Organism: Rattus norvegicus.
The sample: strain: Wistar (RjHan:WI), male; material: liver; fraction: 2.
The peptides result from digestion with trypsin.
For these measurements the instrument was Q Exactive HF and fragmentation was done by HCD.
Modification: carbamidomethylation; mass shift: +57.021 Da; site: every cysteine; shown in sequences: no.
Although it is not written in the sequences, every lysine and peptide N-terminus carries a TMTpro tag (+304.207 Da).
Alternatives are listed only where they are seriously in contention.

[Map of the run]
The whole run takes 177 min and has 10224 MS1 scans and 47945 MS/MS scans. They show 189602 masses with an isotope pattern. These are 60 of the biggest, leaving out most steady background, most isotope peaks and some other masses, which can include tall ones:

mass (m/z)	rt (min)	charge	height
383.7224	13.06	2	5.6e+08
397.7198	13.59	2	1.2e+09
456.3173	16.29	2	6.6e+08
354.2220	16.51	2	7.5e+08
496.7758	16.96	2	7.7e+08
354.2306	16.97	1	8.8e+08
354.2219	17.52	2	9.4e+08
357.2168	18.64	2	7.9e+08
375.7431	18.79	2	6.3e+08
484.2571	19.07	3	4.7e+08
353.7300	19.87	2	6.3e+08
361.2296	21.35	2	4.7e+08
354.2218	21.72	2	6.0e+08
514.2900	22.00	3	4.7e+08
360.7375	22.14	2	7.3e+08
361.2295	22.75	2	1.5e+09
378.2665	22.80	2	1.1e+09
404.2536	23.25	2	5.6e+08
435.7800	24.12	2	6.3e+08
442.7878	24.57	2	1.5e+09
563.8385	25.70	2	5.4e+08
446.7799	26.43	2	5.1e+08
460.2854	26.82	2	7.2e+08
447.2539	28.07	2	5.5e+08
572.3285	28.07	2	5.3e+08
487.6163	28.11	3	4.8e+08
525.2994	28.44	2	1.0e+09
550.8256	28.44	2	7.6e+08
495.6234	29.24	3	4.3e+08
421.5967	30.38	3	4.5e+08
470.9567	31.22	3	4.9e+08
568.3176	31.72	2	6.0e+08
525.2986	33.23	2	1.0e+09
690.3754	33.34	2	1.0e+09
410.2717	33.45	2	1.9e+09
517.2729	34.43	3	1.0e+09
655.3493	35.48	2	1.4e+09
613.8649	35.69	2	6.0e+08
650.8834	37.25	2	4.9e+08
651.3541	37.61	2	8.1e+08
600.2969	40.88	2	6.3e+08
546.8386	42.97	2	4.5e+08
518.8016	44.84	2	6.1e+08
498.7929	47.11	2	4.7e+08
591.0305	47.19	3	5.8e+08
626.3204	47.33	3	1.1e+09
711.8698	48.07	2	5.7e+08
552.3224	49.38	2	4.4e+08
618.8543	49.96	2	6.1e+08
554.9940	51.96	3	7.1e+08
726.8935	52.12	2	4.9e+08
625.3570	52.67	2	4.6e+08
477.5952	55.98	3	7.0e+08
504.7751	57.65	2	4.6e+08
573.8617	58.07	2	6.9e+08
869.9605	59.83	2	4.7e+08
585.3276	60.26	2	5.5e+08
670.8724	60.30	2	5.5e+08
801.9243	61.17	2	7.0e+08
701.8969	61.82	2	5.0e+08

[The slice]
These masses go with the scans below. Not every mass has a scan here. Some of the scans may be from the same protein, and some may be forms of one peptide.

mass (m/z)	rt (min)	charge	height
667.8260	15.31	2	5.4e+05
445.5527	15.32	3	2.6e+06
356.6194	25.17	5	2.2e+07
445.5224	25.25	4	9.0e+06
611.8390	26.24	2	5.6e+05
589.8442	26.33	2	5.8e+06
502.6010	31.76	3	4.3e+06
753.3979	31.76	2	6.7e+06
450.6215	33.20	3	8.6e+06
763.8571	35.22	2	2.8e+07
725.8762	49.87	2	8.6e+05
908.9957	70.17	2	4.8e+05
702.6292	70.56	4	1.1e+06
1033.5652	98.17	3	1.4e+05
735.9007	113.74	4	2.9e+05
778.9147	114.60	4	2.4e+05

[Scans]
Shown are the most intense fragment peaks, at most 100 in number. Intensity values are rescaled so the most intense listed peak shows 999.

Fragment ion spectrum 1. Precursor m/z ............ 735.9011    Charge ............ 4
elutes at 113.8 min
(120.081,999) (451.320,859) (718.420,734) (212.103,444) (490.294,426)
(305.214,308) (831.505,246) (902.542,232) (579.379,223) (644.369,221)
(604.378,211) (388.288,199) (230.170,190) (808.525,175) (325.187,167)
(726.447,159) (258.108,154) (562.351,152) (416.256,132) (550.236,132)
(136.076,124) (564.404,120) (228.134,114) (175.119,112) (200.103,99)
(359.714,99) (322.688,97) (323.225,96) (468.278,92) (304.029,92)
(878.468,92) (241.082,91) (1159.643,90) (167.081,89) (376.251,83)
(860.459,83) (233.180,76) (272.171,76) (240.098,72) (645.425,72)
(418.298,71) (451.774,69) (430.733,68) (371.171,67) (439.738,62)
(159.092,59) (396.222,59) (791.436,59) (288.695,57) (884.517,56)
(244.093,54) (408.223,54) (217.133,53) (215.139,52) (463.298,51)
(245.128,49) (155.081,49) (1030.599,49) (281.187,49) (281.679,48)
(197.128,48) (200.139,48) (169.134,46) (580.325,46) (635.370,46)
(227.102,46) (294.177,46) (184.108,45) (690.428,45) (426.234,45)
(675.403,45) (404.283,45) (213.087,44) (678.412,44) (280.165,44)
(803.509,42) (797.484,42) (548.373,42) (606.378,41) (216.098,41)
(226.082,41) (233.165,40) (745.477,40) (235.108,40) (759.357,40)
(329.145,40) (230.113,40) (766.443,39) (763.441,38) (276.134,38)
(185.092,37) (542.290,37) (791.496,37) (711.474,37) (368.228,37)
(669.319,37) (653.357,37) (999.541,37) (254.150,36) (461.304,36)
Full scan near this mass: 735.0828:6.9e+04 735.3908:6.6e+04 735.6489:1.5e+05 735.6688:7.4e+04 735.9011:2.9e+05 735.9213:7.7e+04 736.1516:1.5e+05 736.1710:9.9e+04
Fragment assignments: 451.320 = y1 +K; 579.379 = y2 +Q; 726.447 = y3 +F; 797.484 = y4 +A; 884.517 = y5 +S; 999.541 = y6 +D; 604.378 = b2 +WL; 718.420 = b3 +N; 831.505 = b4 +L; 902.542 = b5 +A; 1030.599 = b6 +Q; 1159.643 = b7 +E; 562.351 = y2-NH3; 281.679 = y2-NH3^2+; 463.298 = a1; 690.428 = a3; 803.509 = a4; 325.187 = internal LPN; 329.145 = internal AQE; 426.234 = internal PNIT; 669.319 = internal PNITNE; 120.081 = immonium F; 159.092 = immonium W; 305.214 = cleaved tag
Matches:
1. WLNLAQELPNITNEDSAFQK selected as M+1 98%

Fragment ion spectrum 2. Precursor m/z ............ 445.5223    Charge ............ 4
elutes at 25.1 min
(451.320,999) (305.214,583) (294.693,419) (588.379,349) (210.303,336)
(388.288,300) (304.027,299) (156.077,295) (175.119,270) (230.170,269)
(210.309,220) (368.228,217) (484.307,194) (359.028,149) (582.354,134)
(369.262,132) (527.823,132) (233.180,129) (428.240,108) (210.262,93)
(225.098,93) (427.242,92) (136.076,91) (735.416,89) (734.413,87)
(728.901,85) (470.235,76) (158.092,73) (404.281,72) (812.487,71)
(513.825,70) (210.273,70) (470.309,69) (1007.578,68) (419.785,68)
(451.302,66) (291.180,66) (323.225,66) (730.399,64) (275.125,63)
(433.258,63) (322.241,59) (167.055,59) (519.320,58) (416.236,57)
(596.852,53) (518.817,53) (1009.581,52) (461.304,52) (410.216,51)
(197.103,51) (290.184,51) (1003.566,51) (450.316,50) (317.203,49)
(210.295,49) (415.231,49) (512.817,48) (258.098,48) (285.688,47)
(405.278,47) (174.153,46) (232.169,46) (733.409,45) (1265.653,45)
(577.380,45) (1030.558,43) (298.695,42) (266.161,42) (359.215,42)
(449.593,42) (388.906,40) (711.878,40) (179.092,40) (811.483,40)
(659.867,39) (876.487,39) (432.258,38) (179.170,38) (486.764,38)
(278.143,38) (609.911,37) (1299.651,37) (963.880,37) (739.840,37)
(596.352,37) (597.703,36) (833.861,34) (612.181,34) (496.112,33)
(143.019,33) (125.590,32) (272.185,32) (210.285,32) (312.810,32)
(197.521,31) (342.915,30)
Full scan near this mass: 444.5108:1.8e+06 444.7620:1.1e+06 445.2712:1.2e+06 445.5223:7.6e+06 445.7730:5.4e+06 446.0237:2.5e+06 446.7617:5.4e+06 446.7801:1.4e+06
Fragment assignments: 451.320 = y1 +K; 588.379 = y2 +H; 294.693 = y2^2+; 369.262 = b1^2+ +K; 419.785 = b2^2+ +T; 484.307 = b3^2+ +E; 527.823 = b4^2+ +S; 596.352 = b5^2+ +H; 518.817 = b4-H2O^2+; 305.214 = cleaved tag; 519.320 = b4-H2O^2+ M+1; 596.852 = b5^2+ M+1
Matches:
1. KTESHHK 99%

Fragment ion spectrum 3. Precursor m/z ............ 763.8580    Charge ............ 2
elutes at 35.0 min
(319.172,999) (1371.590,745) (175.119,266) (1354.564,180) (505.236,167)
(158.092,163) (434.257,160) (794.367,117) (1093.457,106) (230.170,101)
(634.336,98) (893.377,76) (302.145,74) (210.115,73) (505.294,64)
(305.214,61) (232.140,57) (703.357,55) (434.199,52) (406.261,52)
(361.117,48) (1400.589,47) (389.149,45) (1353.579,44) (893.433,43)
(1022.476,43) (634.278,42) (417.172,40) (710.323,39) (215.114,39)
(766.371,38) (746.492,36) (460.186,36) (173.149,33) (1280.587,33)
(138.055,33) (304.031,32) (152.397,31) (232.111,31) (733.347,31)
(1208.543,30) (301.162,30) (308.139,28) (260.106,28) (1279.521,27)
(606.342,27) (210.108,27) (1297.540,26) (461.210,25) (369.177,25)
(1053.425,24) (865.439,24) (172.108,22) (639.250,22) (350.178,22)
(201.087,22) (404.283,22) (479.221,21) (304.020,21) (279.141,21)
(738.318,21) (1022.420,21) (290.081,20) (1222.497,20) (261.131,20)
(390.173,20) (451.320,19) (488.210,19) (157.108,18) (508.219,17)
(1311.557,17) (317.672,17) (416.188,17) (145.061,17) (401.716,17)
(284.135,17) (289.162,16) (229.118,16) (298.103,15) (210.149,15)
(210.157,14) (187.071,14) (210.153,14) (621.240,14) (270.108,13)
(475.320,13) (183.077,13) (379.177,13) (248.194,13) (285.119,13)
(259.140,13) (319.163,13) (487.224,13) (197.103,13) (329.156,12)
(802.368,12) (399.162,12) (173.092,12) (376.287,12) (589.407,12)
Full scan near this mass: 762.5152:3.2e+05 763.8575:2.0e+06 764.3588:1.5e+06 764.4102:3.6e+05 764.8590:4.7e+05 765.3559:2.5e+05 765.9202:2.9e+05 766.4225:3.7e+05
Fragment assignments: 175.119 = y1 +R; 232.140 = y2 +G; 319.172 = y3 +S; 434.199 = y4 +D; 505.236 = y5 +A; 634.278 = y6 +E; 733.347 = y7 +V; 893.377 = y8 +C; 1022.420 = y9 +E; 1093.457 = y10 +A; 434.257 = b1 +E; 505.294 = b2 +A; 634.336 = b3 +E; 794.367 = b4 +C; 893.433 = b5 +V; 1022.476 = b6 +E; 1208.543 = b8 +AD; 157.108 = y1-H2O; 158.092 = y1-NH3; 215.114 = y2-NH3; 301.162 = y3-H2O; 302.145 = y3-NH3; 416.188 = y4-H2O; 417.172 = y4-NH3; 487.224 = y5-H2O; 488.210 = y5-NH3; 406.261 = a1; 606.342 = a3; 766.371 = a4; 865.439 = a5; 145.061 = internal SG; 173.092 = internal AE-CO; 183.077 = internal AE-H2O; 187.071 = internal AD; 201.087 = internal AE; 229.118 = internal VE; 232.111 = internal CV-CO; 260.106 = internal CV; 290.081 = internal EC; 361.117 = internal AEC; 389.149 = internal ECV; 460.186 = internal AECV; 305.214 = cleaved tag
Matches:
1. EAECVEADSGR 99%

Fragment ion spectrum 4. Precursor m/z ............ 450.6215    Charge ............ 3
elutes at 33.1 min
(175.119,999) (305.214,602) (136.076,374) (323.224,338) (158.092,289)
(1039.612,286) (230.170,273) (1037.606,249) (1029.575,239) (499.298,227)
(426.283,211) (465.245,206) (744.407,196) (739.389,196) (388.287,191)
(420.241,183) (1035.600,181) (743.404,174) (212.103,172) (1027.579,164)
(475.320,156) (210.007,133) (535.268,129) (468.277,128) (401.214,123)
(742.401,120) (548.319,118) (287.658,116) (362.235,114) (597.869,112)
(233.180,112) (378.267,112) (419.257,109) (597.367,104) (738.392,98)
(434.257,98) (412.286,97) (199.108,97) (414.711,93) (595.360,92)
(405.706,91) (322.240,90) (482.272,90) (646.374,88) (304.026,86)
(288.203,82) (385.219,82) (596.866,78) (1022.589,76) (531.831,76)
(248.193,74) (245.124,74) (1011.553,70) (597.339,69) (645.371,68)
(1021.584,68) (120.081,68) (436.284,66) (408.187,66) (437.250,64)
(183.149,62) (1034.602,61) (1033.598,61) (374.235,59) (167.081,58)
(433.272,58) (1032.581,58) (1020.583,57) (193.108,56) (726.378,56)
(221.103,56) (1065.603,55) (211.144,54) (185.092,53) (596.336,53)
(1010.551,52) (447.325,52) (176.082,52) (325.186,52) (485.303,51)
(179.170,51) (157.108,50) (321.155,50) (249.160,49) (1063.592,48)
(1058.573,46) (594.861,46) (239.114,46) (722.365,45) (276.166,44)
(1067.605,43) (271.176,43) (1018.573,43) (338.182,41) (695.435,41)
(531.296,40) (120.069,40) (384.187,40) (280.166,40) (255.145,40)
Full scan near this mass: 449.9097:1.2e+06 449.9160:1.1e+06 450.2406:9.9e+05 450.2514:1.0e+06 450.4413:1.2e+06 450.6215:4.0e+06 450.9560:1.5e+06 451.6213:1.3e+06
Fragment assignments: no ion series assigned
Matches: no confident match

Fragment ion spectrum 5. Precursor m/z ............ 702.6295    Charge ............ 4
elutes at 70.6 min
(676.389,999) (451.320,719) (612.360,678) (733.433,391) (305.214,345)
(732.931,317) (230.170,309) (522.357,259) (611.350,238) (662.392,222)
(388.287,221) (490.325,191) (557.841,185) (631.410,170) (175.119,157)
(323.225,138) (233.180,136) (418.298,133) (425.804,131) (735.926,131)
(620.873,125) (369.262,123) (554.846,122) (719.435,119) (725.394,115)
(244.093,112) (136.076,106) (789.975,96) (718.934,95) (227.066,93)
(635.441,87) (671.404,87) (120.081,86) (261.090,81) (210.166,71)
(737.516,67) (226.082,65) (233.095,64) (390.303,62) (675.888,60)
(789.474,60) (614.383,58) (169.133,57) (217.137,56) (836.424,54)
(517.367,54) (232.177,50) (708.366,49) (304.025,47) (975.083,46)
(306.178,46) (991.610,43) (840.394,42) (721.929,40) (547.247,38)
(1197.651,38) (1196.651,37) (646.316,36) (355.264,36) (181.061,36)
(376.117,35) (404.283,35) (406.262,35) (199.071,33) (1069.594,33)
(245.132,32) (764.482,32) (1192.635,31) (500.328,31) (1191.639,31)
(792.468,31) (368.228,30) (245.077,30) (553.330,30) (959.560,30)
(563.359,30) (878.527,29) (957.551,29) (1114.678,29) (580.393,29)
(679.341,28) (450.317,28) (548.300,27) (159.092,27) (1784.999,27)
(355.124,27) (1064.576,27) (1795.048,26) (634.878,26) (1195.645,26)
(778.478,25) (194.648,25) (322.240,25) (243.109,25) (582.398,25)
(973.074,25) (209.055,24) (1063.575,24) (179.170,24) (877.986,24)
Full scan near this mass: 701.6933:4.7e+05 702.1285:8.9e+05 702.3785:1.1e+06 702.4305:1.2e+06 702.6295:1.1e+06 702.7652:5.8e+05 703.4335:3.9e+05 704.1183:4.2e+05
Fragment assignments: no ion series assigned
Matches: no reliable match
Several fragments fit a peptide of similar m/z: KVYDLNEIAK (3+, m/z 702.43): 451.320 = y1; 522.357 = y2; 635.441 = y3; 764.482 = y4; 878.527 = y5; 991.610 = y6; 1114.678 = b4

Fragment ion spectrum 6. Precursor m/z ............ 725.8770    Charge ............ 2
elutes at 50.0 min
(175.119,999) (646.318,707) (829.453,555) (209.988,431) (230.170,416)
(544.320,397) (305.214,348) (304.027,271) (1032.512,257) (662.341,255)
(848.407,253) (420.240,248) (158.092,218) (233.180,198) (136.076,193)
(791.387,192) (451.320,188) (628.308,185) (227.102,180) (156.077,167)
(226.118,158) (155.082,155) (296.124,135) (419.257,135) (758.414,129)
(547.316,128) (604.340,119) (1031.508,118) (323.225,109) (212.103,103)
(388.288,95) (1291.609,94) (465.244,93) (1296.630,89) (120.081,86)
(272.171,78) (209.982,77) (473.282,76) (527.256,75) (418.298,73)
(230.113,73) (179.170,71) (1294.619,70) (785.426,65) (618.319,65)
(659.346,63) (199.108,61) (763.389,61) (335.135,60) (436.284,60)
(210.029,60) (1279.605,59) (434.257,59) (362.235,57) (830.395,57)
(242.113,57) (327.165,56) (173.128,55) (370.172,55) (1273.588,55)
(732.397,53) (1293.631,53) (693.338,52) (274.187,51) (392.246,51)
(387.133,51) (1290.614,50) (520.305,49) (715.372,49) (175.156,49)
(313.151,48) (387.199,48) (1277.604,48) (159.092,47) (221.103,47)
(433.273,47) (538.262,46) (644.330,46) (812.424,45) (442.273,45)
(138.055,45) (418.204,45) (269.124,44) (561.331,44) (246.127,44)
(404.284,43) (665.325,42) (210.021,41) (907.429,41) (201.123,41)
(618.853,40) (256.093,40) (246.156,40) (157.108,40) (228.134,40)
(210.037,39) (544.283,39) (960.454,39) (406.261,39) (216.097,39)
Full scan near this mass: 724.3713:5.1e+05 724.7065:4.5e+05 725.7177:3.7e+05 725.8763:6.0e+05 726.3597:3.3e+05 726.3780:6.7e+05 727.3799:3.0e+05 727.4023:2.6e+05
Fragment assignments: 175.119 = y1 +R; 473.282 = y4 +ANL; 544.320 = y5 +A; 659.346 = y6 +D; 758.414 = y7 +V; 1031.508 = y10 +GTD; 420.240 = b1 +N(+0.98); 693.338 = b4 +GTD; 907.429 = b6 +VD; 157.108 = y1-H2O; 158.092 = y1-NH3; 960.454 = b7-H2O; 392.246 = a1; 305.214 = cleaved tag
Matches:
1. N(+0.98)GTDVDAANLR 98%

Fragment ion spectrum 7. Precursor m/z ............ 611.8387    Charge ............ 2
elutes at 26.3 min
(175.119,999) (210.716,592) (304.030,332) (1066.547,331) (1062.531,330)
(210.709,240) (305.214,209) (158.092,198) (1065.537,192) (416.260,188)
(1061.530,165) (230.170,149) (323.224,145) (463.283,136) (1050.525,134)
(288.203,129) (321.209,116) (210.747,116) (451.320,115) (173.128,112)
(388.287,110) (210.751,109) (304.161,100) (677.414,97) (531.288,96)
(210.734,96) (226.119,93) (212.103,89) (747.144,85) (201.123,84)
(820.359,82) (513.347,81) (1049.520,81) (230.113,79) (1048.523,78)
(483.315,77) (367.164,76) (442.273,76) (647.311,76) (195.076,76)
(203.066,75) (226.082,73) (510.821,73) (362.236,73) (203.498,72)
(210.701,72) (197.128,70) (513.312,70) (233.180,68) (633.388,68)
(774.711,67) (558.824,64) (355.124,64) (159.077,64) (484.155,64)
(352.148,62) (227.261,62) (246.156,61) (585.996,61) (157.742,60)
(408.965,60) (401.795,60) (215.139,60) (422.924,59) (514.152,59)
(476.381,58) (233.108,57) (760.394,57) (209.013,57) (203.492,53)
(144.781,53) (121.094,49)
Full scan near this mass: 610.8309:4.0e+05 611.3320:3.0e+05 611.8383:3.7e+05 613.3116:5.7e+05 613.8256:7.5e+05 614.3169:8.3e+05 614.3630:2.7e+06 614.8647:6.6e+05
Fragment assignments: 175.119 = y1 +R; 304.161 = y2 +E; 647.311 = y5 +TQN; 760.394 = y6 +I; 362.236 = b1 +G; 463.283 = b2 +T; 677.414 = b4 +IT; 158.092 = y1-NH3; 305.214 = cleaved tag
Matches:
1. GTITQNER 85%

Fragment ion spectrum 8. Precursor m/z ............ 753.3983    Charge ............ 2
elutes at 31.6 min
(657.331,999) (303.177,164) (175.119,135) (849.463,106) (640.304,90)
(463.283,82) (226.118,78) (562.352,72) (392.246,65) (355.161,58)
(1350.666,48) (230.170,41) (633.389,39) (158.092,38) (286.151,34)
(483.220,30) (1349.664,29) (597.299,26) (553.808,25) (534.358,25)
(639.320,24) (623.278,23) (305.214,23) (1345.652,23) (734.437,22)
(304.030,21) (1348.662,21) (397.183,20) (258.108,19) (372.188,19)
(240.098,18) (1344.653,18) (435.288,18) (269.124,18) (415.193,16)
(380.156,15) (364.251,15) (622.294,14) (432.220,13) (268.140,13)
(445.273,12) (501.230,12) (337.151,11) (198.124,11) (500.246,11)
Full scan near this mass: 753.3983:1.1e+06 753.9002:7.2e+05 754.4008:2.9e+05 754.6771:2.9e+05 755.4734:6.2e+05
Fragment assignments: 175.119 = y1 +R; 432.220 = y3 +QE; 657.331 = y5 +PQ; 392.246 = b1 +S; 463.283 = b2 +A; 849.463 = b6; 158.092 = y1-NH3; 286.151 = y2-H2O; 415.193 = y3-NH3; 639.320 = y5-H2O; 640.304 = y5-NH3; 445.273 = b2-H2O; 364.251 = a1; 435.288 = a2; 198.124 = internal PQ-CO; 226.118 = internal PQ; 240.098 = internal QE-H2O; 258.108 = internal QE; 337.151 = internal EPQ-H2O; 355.161 = internal EPQ; 483.220 = internal EPQQ; 305.214 = cleaved tag
Matches:
1. SAGTVEPQQER 98%

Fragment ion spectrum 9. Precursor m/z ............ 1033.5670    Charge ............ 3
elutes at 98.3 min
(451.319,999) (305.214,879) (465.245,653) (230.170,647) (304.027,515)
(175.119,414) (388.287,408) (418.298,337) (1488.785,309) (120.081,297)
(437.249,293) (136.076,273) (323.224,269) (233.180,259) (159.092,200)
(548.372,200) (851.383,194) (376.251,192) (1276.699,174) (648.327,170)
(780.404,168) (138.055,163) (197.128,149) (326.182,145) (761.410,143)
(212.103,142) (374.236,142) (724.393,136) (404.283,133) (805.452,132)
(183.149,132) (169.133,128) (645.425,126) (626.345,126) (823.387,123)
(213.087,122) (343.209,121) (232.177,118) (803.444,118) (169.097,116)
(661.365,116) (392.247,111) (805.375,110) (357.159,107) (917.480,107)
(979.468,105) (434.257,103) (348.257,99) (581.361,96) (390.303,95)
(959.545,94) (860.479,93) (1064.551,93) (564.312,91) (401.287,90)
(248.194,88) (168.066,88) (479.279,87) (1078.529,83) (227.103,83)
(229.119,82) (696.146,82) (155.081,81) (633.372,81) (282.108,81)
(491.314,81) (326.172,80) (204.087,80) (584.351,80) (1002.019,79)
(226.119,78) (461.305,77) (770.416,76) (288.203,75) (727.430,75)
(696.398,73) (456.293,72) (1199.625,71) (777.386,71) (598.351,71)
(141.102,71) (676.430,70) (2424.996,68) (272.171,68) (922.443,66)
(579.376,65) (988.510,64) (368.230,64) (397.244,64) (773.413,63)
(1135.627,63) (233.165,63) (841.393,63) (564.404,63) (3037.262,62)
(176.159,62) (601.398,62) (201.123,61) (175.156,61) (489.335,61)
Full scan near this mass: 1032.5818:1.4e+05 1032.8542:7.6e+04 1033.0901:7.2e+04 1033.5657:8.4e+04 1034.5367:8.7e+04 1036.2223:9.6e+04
Fragment assignments: 175.119 = y1 +R; 343.209 = y3 +PA; 456.293 = y4 +L; 584.351 = y5 +Q; 770.416 = y7 +GE; 917.480 = y8 +F; 1064.551 = y9 +F; 1276.699 = y11 +IV; 1488.785 = y13 +PD; 465.245 = b1 +C; 661.365 = b3 +PV; 922.443 = b5 +CT; 979.468 = b6 +G; 1078.529 = b7 +V; 805.452 = b9^2+ +VK; 326.182 = y3-NH3; 437.249 = a1; 633.372 = a3; 326.172 = internal PDI; 357.159 = internal PVC; 120.081 = immonium F; 305.214 = cleaved tag
Matches:
1. CPVCTGVVKPDIVFFGEQLPAR selected as M+1 99%

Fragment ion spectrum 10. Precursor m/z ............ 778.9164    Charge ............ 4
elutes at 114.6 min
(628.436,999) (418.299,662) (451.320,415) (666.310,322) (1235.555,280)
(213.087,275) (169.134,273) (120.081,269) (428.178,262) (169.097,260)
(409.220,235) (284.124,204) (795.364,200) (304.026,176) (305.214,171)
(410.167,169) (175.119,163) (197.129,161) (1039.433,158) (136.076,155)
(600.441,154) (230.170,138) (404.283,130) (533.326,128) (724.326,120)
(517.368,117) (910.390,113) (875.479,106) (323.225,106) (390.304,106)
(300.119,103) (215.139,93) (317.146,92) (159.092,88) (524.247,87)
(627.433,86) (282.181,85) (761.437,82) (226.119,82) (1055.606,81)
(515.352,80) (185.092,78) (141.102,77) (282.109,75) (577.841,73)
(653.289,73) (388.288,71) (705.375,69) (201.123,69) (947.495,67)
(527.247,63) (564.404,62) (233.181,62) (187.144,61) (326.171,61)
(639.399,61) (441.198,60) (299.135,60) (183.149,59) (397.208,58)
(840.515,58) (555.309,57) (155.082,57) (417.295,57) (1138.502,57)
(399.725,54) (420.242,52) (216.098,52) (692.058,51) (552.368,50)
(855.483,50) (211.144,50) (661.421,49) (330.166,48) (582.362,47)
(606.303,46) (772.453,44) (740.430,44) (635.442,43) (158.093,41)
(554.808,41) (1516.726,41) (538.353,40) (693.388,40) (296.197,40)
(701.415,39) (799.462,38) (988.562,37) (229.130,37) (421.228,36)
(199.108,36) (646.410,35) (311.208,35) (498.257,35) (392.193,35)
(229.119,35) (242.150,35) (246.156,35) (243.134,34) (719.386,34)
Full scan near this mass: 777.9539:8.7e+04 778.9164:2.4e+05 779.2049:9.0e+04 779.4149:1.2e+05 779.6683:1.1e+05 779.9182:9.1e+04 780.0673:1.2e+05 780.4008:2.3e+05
Fragment assignments: 175.119 = y1 +R; 246.156 = y2 +A; 409.220 = y3 +Y; 524.247 = y4 +D; 653.289 = y5 +E; 724.326 = y6 +A; 795.364 = y7 +A; 910.390 = y8 +D; 1039.433 = y9 +E; 1138.502 = y10 +V; 1235.555 = y11 +P; 1516.726 = y14 +PAL; 418.299 = b1 +L; 515.352 = b2 +P; 628.436 = b3 +I; 840.515 = b5 +PD; 1055.606 = b7 +SQ; 158.093 = y1-NH3; 229.130 = y2-NH3; 392.193 = y3-NH3; 666.310 = y12-NH3^2+; 390.304 = a1; 600.441 = a3; 282.109 = internal PDS-H2O; 282.181 = internal PAL; 284.124 = internal DPA; 300.119 = internal PDS; 326.171 = internal IPD; 330.166 = internal TID; 397.208 = internal IDPA; 428.178 = internal PDSQ; 441.198 = internal PVED; 527.247 = internal PDSQV; 136.076 = immonium Y; 305.214 = cleaved tag
Matches:
1. LPIPDSQVLTIDPALPVEDAAEDYAR 99%

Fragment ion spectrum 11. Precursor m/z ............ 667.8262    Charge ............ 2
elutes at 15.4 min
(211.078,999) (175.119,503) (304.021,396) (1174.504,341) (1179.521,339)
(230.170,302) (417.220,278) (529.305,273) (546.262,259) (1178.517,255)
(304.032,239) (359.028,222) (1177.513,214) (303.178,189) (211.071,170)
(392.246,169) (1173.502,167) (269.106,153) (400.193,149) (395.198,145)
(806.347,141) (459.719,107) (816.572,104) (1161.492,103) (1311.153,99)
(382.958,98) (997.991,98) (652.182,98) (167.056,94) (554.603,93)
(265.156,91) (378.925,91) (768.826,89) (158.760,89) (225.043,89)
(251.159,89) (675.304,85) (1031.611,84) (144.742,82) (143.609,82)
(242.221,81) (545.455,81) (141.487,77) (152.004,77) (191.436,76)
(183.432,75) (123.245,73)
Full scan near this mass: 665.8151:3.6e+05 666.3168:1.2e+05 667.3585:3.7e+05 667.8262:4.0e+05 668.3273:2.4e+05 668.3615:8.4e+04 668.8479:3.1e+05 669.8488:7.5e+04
Fragment assignments: 175.119 = y1 +R; 303.178 = y2 +Q; 417.220 = y3 +N; 546.262 = y4 +E; 675.304 = y5 +E; 806.347 = y6 +M; 392.246 = b1 +S; 529.305 = b2 +H; 395.198 = b4^2+ +ME; 459.719 = b5^2+ +E; 400.193 = y3-NH3
Matches:
1. SHMEENQR 99%

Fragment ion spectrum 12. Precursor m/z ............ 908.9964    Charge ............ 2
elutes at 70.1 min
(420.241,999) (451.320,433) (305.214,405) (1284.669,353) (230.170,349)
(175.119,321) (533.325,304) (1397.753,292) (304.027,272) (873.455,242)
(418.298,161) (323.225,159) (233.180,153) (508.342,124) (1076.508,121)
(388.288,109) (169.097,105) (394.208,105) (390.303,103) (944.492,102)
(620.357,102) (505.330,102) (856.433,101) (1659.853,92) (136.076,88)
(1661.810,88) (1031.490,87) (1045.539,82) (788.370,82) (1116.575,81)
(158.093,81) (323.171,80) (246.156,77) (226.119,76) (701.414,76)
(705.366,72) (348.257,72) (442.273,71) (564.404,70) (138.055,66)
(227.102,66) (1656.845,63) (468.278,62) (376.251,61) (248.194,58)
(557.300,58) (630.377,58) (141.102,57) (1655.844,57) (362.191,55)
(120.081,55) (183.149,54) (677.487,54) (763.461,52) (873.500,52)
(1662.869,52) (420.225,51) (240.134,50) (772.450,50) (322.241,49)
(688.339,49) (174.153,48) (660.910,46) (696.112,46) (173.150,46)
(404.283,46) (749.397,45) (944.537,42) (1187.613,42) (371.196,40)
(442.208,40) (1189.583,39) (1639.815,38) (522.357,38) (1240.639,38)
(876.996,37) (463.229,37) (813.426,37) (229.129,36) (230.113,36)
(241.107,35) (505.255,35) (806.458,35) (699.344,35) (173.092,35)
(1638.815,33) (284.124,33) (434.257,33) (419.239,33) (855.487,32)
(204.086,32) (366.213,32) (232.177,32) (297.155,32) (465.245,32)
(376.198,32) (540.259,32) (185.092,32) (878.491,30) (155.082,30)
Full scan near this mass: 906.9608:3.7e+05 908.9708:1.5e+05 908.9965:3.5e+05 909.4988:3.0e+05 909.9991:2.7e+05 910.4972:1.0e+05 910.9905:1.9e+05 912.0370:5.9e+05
Fragment assignments: 175.119 = y1 +R; 246.156 = y2 +A; 705.366 = y7; 873.455 = y9 +PA; 944.492 = y10 +A; 1045.539 = y11 +T; 1116.575 = y12 +A; 1187.613 = y13 +A; 1284.669 = y14 +P; 1397.753 = y15 +L; 420.241 = b1 +D; 533.325 = b2 +L; 630.377 = b3 +P; 701.414 = b4 +A; 772.450 = b5 +A; 873.500 = b6 +T; 944.537 = b7 +A; 158.093 = y1-NH3; 229.129 = y2-NH3; 376.198 = y3-NH3; 463.229 = y4-NH3; 688.339 = y7-NH3; 856.433 = y9-NH3; 855.487 = b6-H2O; 505.330 = a2; 226.119 = internal PAG; 240.134 = internal PAA; 297.155 = internal APAG; 323.171 = internal PAGP; 394.208 = internal PAGPA; 120.081 = immonium F; 305.214 = cleaved tag
Matches:
1. DLPAATAPAGPASFAR 99%

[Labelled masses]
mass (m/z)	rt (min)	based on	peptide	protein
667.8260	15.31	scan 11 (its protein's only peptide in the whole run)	SHMEENQR	Rmdn3 (rests on one peptide)
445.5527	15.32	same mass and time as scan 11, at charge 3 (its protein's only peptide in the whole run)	SHMEENQR	Rmdn3 (rests on one peptide)
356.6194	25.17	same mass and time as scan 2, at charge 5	KTESHHK	Histone H2A type 1-C (P0C169) (or a close relative)
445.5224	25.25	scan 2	KTESHHK	Histone H2A type 1-C (P0C169) (or a close relative)
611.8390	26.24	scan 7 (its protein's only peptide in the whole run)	GTITQNER	Itpr1 (rests on one peptide)
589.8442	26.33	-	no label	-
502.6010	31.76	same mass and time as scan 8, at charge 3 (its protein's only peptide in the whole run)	SAGTVEPQQER	Dpy19l2 (rests on one peptide)
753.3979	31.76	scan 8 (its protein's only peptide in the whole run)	SAGTVEPQQER	Dpy19l2 (rests on one peptide)
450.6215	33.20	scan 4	no label	-
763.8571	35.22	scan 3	EAECVEADSGR	-
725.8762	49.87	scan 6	N(+0.98)GTDVDAANLR	Casp3
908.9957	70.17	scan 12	DLPAATAPAGPASFAR	Pgls
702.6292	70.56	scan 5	no label	-
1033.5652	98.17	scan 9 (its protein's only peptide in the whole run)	CPVCTGVVKPDIVFFGEQLPAR selected as M+1	Sirt3 (rests on one peptide)
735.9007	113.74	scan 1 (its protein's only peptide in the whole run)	WLNLAQELPNITNEDSAFQK selected as M+1	Rmdn3 (rests on one peptide)
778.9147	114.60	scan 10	LPIPDSQVLTIDPALPVEDAAEDYAR	Pgls

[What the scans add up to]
- Scans 1 and 11: 2 peptides of Regulator of microtubule dynamics protein 3 (Rmdn3, Q66H15). These scans cover residues 128-135 and 441-460 of its 471 residues.
- Scans 10 and 12: 2 peptides of 6-phosphogluconolactonase (Pgls, P85971). These scans cover residues 57-72 and 103-128 of its 257 residues.